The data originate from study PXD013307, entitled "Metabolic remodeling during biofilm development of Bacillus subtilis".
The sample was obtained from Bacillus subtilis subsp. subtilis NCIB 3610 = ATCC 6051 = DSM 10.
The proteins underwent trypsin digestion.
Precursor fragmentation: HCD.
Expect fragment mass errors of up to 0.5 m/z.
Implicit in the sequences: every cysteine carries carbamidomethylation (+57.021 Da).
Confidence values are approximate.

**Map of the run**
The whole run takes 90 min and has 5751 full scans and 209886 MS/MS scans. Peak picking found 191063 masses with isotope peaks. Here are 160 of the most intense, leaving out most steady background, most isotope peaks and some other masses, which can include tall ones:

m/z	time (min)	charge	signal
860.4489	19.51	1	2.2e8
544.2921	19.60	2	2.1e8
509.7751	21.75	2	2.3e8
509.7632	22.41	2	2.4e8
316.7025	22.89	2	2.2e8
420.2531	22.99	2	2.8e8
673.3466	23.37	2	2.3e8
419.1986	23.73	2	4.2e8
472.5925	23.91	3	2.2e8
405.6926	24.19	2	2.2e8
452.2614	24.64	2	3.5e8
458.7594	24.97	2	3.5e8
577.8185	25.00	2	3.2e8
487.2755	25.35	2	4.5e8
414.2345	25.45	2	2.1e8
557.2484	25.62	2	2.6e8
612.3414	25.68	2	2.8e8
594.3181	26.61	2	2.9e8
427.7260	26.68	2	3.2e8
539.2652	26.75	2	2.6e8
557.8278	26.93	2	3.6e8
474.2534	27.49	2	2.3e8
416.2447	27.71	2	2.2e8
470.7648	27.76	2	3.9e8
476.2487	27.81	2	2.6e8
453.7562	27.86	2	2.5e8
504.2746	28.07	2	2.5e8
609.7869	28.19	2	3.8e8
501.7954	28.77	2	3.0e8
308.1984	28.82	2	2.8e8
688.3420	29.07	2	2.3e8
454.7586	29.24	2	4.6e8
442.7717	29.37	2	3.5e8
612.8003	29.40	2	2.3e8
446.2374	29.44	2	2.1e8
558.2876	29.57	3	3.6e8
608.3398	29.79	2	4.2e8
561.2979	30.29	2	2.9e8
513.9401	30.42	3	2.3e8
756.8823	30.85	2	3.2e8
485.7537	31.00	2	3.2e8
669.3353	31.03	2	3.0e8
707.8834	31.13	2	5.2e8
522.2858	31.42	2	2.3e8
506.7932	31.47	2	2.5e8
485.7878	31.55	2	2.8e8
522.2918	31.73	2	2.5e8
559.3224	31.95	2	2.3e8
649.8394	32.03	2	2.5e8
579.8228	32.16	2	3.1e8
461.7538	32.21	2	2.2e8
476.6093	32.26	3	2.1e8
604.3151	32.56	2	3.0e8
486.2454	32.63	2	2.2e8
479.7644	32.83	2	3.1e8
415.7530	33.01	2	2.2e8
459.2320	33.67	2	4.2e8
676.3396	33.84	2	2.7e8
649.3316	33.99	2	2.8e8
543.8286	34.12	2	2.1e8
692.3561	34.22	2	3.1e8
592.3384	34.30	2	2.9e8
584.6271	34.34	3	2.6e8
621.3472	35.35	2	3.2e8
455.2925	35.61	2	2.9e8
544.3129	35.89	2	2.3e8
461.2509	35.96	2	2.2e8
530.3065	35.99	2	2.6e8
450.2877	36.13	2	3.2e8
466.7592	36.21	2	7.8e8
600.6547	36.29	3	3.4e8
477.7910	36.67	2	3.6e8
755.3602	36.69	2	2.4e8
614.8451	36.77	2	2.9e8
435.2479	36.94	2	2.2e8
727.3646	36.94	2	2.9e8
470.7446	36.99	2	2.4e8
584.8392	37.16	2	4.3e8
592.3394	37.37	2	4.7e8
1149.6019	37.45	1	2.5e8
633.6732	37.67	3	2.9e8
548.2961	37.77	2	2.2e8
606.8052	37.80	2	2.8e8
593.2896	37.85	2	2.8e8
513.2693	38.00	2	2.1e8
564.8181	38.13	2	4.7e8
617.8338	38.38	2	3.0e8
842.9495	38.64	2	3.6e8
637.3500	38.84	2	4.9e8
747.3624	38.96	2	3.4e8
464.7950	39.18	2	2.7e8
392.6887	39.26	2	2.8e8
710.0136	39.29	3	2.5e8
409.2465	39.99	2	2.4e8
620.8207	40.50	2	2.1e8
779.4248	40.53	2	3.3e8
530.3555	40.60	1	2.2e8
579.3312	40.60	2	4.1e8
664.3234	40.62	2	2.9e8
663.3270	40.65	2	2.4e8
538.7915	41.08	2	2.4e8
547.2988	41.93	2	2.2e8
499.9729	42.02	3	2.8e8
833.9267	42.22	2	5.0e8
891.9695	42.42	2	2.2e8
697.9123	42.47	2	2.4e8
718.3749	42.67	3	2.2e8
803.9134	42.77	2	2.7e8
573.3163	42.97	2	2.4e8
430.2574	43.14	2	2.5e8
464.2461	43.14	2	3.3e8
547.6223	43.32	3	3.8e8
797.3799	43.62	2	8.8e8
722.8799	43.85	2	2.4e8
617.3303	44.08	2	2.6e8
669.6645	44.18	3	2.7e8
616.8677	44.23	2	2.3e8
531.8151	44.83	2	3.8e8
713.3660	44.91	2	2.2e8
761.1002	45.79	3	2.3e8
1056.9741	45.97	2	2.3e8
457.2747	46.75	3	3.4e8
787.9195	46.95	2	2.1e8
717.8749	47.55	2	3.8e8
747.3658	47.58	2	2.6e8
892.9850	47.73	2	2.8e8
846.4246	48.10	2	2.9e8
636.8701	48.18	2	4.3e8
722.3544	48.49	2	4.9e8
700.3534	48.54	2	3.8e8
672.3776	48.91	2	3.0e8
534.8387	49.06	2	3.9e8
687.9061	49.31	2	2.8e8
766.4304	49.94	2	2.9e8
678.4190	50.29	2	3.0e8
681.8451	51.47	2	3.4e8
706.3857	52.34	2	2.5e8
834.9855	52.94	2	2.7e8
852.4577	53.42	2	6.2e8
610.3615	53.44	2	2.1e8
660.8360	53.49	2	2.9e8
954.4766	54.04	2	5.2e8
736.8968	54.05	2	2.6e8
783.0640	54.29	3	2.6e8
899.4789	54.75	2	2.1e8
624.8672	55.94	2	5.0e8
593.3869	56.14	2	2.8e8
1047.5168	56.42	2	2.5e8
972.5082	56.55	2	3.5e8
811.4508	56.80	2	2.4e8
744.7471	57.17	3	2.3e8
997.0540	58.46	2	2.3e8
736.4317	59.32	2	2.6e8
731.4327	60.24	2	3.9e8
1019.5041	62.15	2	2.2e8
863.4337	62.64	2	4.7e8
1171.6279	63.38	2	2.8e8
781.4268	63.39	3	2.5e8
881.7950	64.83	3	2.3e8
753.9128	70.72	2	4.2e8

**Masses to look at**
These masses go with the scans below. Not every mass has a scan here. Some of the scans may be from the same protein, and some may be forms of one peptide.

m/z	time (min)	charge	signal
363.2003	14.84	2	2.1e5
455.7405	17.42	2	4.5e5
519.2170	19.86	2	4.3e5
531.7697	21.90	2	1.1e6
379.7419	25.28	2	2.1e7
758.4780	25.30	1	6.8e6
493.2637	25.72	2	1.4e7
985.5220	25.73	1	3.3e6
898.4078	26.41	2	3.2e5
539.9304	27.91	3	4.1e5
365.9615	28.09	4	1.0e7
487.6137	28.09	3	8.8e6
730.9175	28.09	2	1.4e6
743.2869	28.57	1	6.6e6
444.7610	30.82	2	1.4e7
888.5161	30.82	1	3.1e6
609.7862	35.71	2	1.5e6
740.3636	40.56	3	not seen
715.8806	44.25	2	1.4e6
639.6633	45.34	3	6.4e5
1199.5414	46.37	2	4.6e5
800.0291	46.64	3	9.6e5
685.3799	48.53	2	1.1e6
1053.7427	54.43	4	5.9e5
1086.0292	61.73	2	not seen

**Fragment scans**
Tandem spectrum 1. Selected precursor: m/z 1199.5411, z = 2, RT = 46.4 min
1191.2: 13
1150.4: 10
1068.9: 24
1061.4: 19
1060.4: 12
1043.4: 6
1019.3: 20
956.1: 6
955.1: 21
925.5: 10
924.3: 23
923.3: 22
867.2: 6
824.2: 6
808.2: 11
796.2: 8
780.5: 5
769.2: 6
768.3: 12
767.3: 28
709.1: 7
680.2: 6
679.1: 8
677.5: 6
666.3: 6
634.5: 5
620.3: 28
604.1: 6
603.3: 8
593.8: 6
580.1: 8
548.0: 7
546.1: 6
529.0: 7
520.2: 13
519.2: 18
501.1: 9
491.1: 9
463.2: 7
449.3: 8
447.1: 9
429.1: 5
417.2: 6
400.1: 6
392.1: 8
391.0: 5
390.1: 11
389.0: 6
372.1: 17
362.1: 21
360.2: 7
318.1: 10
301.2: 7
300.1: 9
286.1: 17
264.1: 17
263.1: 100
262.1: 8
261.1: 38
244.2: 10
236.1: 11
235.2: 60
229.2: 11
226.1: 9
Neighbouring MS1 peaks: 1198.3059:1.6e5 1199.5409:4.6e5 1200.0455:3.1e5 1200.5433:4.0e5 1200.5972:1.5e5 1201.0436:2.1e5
Proposed peptide: VYVEGMEFYGYHGVFTEENK
Confidence: 99%
Protein: Dihydroneopterin aldolase (folB, P28823)
Annotation: 263.1 = b2; 235.2 = a2; 261.1 = y2; 620.3 = y5; 767.3 = y6; 923.3 = y8; 362.1 = b3; 1019.3 = y17 2+; 519.2 = y4; 372.1 = y3-H2O; 768.3 = y6 M+1; 1060.4 = y9; 390.1 = y3; 808.2 = b7; 1150.4 = y19 2+; 491.1 = b4; 501.1 = y4-H2O; 679.1 = b6; 463.2 = a4; 1043.4 = y9-NH3

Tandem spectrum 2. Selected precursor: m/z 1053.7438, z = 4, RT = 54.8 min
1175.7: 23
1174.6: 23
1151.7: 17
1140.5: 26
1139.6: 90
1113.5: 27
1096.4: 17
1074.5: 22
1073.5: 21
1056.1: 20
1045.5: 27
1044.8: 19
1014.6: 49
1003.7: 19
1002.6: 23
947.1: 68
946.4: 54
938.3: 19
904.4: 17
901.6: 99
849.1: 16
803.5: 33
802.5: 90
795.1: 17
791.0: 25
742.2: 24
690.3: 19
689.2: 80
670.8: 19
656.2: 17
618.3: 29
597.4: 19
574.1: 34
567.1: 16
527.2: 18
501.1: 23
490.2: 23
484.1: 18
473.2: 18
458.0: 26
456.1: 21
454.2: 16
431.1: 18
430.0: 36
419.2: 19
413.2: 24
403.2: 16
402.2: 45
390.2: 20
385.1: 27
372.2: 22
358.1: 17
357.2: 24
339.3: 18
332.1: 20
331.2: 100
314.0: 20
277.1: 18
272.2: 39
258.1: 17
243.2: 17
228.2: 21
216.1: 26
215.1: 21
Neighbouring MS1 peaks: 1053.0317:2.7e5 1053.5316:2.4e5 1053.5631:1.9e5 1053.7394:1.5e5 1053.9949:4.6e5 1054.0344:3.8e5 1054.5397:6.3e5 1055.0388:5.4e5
Proposed peptide: not identified

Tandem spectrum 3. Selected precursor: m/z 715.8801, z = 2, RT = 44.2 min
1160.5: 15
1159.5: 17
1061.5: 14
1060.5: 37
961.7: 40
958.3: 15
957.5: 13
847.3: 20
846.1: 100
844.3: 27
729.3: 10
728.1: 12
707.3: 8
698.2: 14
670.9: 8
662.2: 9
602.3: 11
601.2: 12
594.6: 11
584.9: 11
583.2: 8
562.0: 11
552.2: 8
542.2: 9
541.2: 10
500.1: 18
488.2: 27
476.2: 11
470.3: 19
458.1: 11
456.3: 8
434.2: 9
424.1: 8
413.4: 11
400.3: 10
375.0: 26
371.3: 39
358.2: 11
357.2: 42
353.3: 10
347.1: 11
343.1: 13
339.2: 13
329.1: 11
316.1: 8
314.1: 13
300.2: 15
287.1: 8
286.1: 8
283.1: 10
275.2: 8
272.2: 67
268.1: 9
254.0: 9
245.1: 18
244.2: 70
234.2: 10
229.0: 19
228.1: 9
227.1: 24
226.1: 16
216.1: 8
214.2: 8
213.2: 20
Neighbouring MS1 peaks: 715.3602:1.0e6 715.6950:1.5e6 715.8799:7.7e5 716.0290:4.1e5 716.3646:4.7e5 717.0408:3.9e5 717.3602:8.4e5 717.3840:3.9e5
Proposed peptide: SAIVVDPSWELSK
Confidence: 99%
Protein: Probable polyketide biosynthesis zinc-dependent hydrolase PksB (pksB, O34769)
Annotation: 244.2 = a3; 272.2 = b3; 961.7 = y8; 371.3 = b4; 1060.5 = y9; 470.3 = b5; 1159.5 = y10; 1160.5 = y10 M+1; 1061.5 = y9 M+1; 476.2 = y4; 347.1 = y3; 234.2 = y2; 353.3 = b4-H2O; 662.2 = y5; 216.1 = y2-H2O; 424.1 = y7 2+

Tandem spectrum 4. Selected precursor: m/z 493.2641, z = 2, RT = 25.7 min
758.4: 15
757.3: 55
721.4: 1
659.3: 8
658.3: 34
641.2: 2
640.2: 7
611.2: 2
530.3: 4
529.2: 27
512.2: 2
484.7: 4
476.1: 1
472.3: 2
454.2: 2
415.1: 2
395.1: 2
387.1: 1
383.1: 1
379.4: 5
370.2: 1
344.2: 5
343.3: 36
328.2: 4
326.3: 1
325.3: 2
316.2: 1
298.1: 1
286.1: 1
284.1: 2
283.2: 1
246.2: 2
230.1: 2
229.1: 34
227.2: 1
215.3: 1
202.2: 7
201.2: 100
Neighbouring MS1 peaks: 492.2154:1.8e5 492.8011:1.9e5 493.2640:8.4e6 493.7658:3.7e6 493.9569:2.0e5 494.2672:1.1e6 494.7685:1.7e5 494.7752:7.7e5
Proposed peptide: DIVEGEPVK
Confidence: 99%
Protein: Dihydroneopterin aldolase (folB, P28823)
Annotation: 201.2 = a2; 757.3 = y7; 343.3 = y3; 229.1 = b2; 658.3 = y6; 529.2 = y5; 758.4 = y7 M+1; 659.3 = y6 M+1; 379.4 = y7 2+; 530.3 = y5 M+1; 328.2 = b3; 512.2 = y5-NH3; 325.3 = y3-H2O; 246.2 = y2; 454.2 = y4-H2O

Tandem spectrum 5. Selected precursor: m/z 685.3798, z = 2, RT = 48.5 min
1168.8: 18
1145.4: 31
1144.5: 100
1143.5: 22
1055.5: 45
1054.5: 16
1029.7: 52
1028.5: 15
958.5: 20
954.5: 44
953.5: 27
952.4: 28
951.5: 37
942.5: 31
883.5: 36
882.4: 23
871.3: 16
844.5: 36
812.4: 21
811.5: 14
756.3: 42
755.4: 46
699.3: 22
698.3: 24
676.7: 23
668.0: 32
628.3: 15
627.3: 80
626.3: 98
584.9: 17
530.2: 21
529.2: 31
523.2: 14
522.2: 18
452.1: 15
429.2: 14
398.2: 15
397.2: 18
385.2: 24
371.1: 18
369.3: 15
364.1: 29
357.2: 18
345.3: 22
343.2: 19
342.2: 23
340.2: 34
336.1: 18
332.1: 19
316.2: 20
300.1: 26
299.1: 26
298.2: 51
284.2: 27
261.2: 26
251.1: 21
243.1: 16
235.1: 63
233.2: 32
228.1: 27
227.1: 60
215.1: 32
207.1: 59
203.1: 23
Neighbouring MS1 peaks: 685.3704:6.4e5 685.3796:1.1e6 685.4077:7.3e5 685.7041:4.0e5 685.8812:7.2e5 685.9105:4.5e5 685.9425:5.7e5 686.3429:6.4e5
Proposed peptide: LIDSWEPAIGIR
Confidence: 90%
Protein: Transcription activator GutR (gutR, P39143)
Annotation: 626.3 = y6; 227.1 = b2; 755.4 = y7; 529.2 = y5; 342.2 = b3; 345.3 = y3; 1143.5 = y10; 1028.5 = y9; 429.2 = b4

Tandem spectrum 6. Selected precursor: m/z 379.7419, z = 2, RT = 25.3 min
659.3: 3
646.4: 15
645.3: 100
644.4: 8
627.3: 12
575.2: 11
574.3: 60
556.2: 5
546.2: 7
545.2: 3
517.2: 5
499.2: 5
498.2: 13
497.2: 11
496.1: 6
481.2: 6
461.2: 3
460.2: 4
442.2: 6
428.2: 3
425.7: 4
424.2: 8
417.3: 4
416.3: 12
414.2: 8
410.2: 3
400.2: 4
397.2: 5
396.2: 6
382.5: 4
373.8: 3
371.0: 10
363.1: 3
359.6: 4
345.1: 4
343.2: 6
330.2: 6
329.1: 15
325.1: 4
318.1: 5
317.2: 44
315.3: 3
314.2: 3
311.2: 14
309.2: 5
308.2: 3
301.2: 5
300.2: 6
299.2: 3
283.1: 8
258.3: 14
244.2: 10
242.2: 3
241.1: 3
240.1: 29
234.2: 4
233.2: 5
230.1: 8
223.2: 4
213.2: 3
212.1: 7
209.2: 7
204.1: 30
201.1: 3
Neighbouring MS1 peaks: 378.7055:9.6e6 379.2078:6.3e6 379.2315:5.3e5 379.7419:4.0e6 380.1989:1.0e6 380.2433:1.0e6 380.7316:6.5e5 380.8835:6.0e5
Proposed peptide: IAGTVLGK
Confidence: 95%
Protein: Dihydroneopterin aldolase (folB, P28823)
Annotation: 645.3 = y7; 574.3 = y6; 317.2 = y3; 204.1 = y2; 646.4 = y7 M+1; 627.3 = y7-H2O; 416.3 = y4; 575.2 = y6 M+1; 371.0 = parent-H2O 2+; 414.2 = a5; 424.2 = b5-H2O; 442.2 = b5; 343.2 = b4; 300.2 = y3-NH3; 517.2 = y5; 325.1 = b4-H2O; 417.3 = y4 M+1; 242.2 = b3; 299.2 = y3-H2O

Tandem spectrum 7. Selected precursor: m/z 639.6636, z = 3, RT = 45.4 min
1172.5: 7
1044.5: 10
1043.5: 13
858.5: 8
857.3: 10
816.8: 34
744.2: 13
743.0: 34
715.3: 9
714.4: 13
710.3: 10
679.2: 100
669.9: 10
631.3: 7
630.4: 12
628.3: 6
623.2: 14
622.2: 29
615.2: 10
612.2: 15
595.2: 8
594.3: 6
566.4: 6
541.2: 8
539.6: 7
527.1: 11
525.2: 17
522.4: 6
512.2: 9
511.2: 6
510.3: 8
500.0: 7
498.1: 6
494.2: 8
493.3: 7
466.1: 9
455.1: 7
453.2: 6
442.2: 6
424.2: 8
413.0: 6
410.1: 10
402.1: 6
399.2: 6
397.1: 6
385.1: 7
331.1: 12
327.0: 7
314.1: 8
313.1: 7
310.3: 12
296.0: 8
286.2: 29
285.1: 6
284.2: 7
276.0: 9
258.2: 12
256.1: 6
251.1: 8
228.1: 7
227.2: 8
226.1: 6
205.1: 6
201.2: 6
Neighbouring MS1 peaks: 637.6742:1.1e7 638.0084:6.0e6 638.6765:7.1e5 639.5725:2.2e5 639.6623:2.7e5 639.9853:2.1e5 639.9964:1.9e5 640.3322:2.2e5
Proposed peptide: DGLFGAPSEGEIENVVKR
Confidence: 99%
Protein: Transcription activator GutR (gutR, P39143)
Annotation: 679.2 = y12 2+; 816.8 = y15 2+; 743.0 = y14 2+; 286.2 = b3 or y2-NH3; 1043.5 = y9; 714.4 = y13 2+; 630.4 = y11 2+; 258.2 = a3; 1044.5 = y9 M+1; 669.9 = y12-H2O 2+; 857.3 = y7; 615.2 = y5; 466.1 = b10 2+; 251.1 = y4 2+; 1172.5 = y10; 385.1 = y3-NH3; 402.1 = y3

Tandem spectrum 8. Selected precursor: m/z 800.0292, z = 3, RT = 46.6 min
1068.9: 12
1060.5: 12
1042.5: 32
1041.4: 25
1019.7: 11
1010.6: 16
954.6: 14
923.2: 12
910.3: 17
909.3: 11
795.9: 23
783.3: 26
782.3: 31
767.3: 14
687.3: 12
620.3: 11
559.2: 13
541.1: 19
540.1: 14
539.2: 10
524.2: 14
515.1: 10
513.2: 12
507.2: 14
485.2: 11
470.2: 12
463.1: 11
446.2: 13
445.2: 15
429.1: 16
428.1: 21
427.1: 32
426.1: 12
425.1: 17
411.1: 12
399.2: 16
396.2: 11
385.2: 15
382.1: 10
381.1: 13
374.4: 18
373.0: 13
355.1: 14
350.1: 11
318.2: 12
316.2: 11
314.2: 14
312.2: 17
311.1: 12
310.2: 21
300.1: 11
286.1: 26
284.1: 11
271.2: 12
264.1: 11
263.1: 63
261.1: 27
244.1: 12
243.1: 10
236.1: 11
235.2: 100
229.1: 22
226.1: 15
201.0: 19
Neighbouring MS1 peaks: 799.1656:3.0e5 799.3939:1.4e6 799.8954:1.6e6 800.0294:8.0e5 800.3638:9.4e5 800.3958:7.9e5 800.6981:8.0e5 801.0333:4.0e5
The same neutral mass as scan 1, at another charge and at about the same time. The peaks in common include scan 1's b2, y2, y5, y8 and y9.
Proposed peptide: VYVEGMEFYGYHGVFTEENK
Confidence: 90%
Protein: Dihydroneopterin aldolase (folB, P28823)
Annotation: 235.2 = a2; 263.1 = b2; 1042.5 = y9-H2O; 261.1 = y2; 795.9 = y13 2+; 954.6 = y16 2+; 1060.5 = y9; 923.2 = y8; 244.1 = y2-NH3; 620.3 = y5; 243.1 = y2-H2O

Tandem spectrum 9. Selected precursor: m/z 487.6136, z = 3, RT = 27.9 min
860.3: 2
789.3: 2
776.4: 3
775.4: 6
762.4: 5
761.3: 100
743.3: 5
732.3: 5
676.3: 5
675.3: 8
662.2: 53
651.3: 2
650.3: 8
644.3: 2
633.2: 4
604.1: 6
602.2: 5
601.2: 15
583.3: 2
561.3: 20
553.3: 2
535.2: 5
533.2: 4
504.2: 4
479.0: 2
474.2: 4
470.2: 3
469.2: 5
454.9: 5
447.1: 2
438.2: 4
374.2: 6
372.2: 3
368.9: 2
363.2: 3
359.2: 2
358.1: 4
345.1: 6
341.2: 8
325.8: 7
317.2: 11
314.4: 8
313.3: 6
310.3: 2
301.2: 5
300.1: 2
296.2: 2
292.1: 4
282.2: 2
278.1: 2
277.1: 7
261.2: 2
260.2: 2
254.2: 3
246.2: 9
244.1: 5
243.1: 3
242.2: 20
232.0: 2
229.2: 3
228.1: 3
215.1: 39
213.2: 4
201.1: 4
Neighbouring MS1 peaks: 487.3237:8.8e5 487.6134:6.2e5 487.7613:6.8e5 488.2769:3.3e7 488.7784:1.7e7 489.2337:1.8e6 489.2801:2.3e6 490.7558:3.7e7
Proposed peptide: VIKPDPPIPGHYK
Confidence: 99%
Protein: Dihydroneopterin aldolase (folB, P28823)
Annotation: 561.3 = y10 2+; 601.2 = y5; 317.2 = b6-NH3 2+ or b6-H2O 2+; 341.2 = b3; 650.3 = b6; 313.3 = a3; 602.2 = y5 M+1; 213.2 = b2; 504.2 = y4; 438.2 = b4; 447.1 = y3; 651.3 = b6 M+1; 553.3 = b5; 860.3 = b8

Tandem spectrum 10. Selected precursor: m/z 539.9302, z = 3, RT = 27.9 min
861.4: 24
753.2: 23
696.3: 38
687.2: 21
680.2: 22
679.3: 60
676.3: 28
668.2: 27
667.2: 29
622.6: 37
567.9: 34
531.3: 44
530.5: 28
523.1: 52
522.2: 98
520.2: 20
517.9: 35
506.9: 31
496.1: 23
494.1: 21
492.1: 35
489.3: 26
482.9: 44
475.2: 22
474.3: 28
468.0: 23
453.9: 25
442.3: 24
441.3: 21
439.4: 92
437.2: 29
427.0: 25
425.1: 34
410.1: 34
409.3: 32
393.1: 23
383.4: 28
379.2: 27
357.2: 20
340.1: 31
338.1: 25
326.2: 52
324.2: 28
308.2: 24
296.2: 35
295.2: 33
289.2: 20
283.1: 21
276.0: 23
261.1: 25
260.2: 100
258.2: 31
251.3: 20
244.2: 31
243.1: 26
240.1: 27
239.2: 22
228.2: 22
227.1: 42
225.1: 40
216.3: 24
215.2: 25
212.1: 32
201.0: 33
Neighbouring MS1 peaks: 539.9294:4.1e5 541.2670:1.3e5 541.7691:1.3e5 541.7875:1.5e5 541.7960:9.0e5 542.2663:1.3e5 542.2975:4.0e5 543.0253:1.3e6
Proposed peptide: ILEQSDAHDAYDLK
Confidence: 90%
Protein: Transcription activator GutR (gutR, P39143)
Annotation: 260.2 = y2; 227.1 = b2; 696.3 = y12 2+; 622.6 = b11 2+; 567.9 = y10 2+; 379.2 = b7 2+ or y10 3+; 861.4 = y7; 753.2 = y13 2+; 357.2 = y3-H2O

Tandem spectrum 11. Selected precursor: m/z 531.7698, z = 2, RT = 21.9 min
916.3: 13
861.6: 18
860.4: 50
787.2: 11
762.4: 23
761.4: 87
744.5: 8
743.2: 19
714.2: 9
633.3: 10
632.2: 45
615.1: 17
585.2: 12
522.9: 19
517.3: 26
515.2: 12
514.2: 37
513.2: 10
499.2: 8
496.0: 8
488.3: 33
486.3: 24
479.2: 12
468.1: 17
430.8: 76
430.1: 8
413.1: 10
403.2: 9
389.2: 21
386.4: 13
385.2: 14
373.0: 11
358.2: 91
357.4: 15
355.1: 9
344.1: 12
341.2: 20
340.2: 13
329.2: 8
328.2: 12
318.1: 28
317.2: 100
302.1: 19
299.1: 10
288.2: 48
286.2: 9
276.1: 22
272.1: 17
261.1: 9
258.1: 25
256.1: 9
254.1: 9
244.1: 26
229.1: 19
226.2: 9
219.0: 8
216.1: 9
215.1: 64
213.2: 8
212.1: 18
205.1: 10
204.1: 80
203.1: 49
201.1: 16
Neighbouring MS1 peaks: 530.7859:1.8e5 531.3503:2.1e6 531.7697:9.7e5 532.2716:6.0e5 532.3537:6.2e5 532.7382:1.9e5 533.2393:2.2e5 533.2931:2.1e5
Proposed peptide: LSTENEELK
Confidence: 90%
Protein: Uncharacterized protein (SC09_Contig17orf00432, A0A0D1KX04)
Annotation: 761.4 = y6; 632.2 = y5; 762.4 = y6 M+1; 389.2 = y3; 522.9 = parent-H2O 2+; 302.1 = b3; 201.1 = b2; 633.3 = y5 M+1; 413.1 = b4-H2O; 403.2 = a4; 744.5 = y6-NH3

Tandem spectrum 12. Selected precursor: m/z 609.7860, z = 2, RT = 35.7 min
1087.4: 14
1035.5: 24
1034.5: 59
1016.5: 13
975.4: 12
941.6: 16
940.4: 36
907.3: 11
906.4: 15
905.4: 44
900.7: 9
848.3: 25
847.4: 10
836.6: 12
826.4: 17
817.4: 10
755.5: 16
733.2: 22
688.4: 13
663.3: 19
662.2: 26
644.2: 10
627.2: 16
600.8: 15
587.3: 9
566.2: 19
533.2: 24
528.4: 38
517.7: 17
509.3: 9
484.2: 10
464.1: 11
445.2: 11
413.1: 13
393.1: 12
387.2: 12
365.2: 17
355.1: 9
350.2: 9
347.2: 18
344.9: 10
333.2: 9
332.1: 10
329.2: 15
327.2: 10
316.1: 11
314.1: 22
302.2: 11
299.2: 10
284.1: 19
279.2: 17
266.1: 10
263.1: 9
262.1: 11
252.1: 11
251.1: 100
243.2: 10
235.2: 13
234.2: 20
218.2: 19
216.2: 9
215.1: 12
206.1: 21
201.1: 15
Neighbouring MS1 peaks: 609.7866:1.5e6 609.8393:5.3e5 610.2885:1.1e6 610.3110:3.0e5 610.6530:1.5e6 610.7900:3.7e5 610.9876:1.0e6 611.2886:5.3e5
Proposed peptide: MFNAQVYMSK
Confidence: 98%
Protein: Probable polyketide biosynthesis zinc-dependent hydrolase PksB (pksB, O34769)
Annotation: 251.1 = a2; 528.4 = y4; 940.4 = y8; 234.2 = y2; 347.2 = y3-H2O; 279.2 = b2; 365.2 = y3 or a3; 826.4 = y7; 627.2 = y5; 941.6 = y8 M+1; 755.5 = y6; 600.8 = parent-H2O 2+; 1087.4 = y9; 393.1 = b3; 464.1 = b4

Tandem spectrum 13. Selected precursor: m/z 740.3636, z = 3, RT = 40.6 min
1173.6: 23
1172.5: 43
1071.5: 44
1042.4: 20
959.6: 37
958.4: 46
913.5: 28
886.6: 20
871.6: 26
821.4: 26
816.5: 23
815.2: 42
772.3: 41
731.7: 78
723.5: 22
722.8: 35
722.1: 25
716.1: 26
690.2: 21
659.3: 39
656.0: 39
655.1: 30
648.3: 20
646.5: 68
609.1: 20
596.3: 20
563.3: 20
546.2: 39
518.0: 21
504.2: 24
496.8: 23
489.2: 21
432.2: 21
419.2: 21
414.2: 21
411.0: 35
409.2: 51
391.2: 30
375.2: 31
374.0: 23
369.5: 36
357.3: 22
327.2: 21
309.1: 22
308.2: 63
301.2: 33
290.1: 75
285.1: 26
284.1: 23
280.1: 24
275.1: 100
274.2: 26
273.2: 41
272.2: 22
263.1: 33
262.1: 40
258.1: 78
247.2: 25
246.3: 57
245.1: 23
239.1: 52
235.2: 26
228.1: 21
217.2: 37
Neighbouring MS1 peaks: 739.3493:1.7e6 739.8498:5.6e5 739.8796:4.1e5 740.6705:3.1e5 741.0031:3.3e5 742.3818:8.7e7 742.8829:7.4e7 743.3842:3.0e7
Proposed peptide: unidentified

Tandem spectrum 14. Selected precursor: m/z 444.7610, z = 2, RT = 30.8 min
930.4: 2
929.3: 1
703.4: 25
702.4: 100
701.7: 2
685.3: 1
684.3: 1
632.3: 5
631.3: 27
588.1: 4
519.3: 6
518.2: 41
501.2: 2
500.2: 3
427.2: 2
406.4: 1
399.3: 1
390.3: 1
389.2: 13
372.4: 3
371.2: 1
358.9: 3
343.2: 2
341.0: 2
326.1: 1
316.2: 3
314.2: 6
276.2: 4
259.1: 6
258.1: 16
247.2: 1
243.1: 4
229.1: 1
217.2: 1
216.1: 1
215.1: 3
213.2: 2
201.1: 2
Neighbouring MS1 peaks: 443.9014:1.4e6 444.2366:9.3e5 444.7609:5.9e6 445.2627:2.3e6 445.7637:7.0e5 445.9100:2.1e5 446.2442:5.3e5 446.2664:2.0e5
Proposed peptide: SVAIEITR
Confidence: 99%
Protein: Dihydroneopterin aldolase (folB, P28823)
Annotation: 702.4 = y6; 518.2 = y4; 631.3 = y5; 703.4 = y6 M+1; 258.1 = b3; 389.2 = y3; 519.3 = y4 M+1; 632.3 = y5 M+1; 276.2 = y2; 316.2 = y5 2+; 390.3 = y3 M+1

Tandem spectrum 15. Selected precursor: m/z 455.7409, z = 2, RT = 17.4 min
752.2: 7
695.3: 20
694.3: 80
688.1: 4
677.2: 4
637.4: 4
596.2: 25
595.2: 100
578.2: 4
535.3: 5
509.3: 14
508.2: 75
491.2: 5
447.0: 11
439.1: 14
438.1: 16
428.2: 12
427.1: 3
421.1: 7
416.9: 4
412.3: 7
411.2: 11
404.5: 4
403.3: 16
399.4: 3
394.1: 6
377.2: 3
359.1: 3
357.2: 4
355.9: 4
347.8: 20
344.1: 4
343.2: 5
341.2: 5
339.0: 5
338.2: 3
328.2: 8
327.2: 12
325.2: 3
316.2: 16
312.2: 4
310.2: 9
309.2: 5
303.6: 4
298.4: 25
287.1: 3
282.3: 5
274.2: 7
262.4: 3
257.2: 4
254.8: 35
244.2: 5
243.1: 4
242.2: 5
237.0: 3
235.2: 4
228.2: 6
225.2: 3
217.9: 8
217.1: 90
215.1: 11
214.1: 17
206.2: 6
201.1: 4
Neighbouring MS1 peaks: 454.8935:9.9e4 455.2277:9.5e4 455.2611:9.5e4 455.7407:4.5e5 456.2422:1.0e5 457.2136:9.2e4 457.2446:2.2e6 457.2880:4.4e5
Proposed peptide: SEVSPHVR
Confidence: 99%
Protein: Probable polyketide biosynthesis zinc-dependent hydrolase PksB (pksB, O34769)
Annotation: 595.2 = y5; 217.1 = b2; 694.3 = y6; 508.2 = y4; 254.8 = y4 2+; 596.2 = y5 M+1; 298.4 = y5 2+; 347.8 = y6 2+; 695.3 = y6 M+1; 403.3 = b4 or y7-H2O 2+; 316.2 = b3; 509.3 = y4 M+1; 447.0 = parent-H2O 2+; 411.2 = y3; 274.2 = y2; 491.2 = y4-NH3; 257.2 = y2-NH3; 637.4 = b6

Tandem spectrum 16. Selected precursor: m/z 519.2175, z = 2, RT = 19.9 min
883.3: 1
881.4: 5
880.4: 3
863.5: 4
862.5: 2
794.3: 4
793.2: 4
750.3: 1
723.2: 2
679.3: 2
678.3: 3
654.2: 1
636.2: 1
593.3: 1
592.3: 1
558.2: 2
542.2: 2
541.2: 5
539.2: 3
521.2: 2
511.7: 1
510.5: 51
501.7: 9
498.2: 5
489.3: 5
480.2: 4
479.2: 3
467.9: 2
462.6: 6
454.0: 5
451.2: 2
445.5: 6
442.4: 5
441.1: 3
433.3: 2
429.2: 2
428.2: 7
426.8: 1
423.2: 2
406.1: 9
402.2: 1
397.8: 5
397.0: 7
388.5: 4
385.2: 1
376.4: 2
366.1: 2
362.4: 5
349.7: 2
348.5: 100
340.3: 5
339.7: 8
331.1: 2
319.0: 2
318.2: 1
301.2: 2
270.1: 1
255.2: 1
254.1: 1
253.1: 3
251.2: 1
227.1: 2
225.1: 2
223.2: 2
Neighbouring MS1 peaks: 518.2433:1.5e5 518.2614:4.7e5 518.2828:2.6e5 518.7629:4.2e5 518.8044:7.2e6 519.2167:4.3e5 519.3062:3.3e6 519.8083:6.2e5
Proposed peptide: unassigned

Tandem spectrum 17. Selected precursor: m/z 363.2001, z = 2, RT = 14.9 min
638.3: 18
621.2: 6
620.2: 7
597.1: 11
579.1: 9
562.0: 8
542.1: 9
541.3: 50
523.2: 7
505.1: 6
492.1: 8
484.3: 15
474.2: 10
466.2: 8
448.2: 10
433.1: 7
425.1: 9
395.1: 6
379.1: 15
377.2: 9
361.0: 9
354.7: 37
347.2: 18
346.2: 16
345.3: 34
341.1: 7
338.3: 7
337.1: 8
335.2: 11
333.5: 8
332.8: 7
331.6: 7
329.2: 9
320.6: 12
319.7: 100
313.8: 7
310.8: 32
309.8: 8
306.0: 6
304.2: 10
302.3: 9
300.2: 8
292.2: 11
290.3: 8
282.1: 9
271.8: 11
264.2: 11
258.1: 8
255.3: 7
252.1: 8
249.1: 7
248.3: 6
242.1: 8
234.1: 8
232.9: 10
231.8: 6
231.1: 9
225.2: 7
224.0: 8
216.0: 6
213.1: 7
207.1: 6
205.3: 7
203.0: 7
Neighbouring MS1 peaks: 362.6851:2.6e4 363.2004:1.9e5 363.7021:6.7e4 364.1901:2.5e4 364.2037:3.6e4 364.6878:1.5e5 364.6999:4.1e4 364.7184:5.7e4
Proposed peptide: SPGHSIK
Confidence: 99%
Protein: Probable polyketide biosynthesis zinc-dependent hydrolase PksB (pksB, O34769)
Annotation: 319.7 = y6 2+; 541.3 = y5; 310.8 = y6-H2O 2+; 638.3 = y6; 347.2 = y3; 379.1 = b4; 484.3 = y4; 448.2 = b5-H2O; 361.0 = b4-H2O; 542.1 = y5 M+1; 329.2 = y3-H2O; 466.2 = b5; 242.1 = b3

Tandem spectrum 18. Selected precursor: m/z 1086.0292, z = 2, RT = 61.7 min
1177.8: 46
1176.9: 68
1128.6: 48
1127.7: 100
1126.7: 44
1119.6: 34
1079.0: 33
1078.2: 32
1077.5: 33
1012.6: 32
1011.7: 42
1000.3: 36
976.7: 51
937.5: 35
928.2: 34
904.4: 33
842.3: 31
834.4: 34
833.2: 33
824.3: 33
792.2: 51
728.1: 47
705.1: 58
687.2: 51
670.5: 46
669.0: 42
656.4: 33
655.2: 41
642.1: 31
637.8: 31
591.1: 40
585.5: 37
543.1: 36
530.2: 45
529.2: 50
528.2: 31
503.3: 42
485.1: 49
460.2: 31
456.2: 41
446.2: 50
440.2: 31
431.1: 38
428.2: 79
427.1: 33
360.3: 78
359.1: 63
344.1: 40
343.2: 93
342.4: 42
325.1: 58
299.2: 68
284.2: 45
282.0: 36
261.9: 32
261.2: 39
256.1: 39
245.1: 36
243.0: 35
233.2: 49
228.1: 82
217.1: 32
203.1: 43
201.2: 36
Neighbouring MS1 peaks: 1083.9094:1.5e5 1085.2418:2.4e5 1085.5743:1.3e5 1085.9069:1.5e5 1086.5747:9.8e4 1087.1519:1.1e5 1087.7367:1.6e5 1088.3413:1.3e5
Proposed peptide: no peptide assigned

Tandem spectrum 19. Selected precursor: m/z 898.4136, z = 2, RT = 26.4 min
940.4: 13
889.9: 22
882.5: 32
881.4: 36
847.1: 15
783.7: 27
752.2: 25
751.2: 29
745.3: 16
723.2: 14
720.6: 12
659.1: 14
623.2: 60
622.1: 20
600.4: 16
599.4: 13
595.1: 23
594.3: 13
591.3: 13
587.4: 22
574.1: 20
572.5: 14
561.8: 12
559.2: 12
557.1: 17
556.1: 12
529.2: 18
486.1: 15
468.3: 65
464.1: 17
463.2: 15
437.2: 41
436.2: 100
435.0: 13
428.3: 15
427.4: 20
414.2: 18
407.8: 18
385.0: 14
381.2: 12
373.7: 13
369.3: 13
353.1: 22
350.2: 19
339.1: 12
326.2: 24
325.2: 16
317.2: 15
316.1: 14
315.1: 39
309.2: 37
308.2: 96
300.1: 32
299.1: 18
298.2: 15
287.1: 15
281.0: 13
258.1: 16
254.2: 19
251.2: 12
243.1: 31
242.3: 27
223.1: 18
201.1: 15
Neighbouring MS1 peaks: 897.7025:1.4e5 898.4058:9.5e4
Proposed peptide: unidentified

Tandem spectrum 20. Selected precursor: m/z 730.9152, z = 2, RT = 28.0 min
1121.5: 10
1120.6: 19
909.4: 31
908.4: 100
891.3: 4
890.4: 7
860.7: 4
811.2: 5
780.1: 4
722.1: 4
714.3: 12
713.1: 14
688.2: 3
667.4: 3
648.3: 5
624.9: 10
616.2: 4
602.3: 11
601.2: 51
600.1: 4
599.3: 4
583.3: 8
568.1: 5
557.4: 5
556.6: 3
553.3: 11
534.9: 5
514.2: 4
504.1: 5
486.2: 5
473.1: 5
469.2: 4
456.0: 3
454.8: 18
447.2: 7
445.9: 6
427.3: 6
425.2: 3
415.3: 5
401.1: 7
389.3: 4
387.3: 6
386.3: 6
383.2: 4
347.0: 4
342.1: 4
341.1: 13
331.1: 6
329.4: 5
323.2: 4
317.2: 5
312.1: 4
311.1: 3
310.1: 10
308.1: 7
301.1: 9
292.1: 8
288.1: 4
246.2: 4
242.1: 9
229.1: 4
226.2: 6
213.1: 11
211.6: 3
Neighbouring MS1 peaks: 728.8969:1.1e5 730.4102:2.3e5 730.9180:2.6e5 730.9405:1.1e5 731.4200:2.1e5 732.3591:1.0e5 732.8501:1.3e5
Same neutral mass as scan 9, at another charge and at about the same time. Recurring here: scan 9's b2, b3, b5, y3 and y5.
Proposed peptide: VIKPDPPIPGHYK
Confidence: 99%
Protein: Dihydroneopterin aldolase (folB, P28823)
Annotation: 908.4 = y8; 601.2 = y5; 909.4 = y8 M+1; 1120.6 = y10; 454.8 = y8 2+; 341.1 = b3; 714.3 = y6; 602.3 = y5 M+1; 553.3 = b5; 213.1 = b2; 1121.5 = y10 M+1; 624.9 = y11 2+; 310.1 = y2; 583.3 = y5-H2O; 292.1 = y2-H2O; 447.2 = y3; 486.2 = y4-H2O; 323.2 = b3-H2O

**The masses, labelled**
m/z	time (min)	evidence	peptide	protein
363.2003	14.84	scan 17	SPGHSIK	pksB
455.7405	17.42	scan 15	SEVSPHVR	pksB
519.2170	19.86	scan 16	unknown	-
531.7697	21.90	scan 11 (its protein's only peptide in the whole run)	LSTENEELK	Uncharacterized protein (A0A0D1KX04) (rests on one peptide)
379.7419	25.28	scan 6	IAGTVLGK	folB
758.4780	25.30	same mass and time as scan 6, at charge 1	IAGTVLGK	folB
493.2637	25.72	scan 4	DIVEGEPVK	folB
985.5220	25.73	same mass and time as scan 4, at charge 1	DIVEGEPVK	folB
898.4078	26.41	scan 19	unknown	-
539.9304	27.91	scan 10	ILEQSDAHDAYDLK	gutR
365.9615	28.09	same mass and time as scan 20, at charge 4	VIKPDPPIPGHYK	folB
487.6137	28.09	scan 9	VIKPDPPIPGHYK	folB
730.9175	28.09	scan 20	VIKPDPPIPGHYK	folB
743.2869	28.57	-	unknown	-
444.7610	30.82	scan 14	SVAIEITR	folB
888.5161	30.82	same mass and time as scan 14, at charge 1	SVAIEITR	folB
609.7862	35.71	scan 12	MFNAQVYMSK	pksB
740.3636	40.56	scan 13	unknown	-
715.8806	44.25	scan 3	SAIVVDPSWELSK	pksB
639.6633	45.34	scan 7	DGLFGAPSEGEIENVVKR	gutR
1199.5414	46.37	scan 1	VYVEGMEFYGYHGVFTEENK	folB
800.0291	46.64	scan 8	VYVEGMEFYGYHGVFTEENK	folB
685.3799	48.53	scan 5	LIDSWEPAIGIR	gutR
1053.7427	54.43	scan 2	unknown	-
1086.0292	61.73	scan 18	unknown	-

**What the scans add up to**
- Scans 1, 4, 6, 8, 9, 14 and 20: 5 peptides of Dihydroneopterin aldolase (folB, P28823). These scans cover residues 4-23, 62-70, 79-86 and 97-117 of its 120 residues.
- Scans 3, 12, 15 and 17: 4 peptides of Probable polyketide biosynthesis zinc-dependent hydrolase PksB (pksB, O34769). These scans cover residues 31-43, 77-86, 169-176 and 186-192 of its 225 residues.
- Scans 5, 7 and 10: 3 peptides of Transcription activator GutR (gutR, P39143). These scans cover residues 128-145, 646-659 and 804-815 of its 829 residues.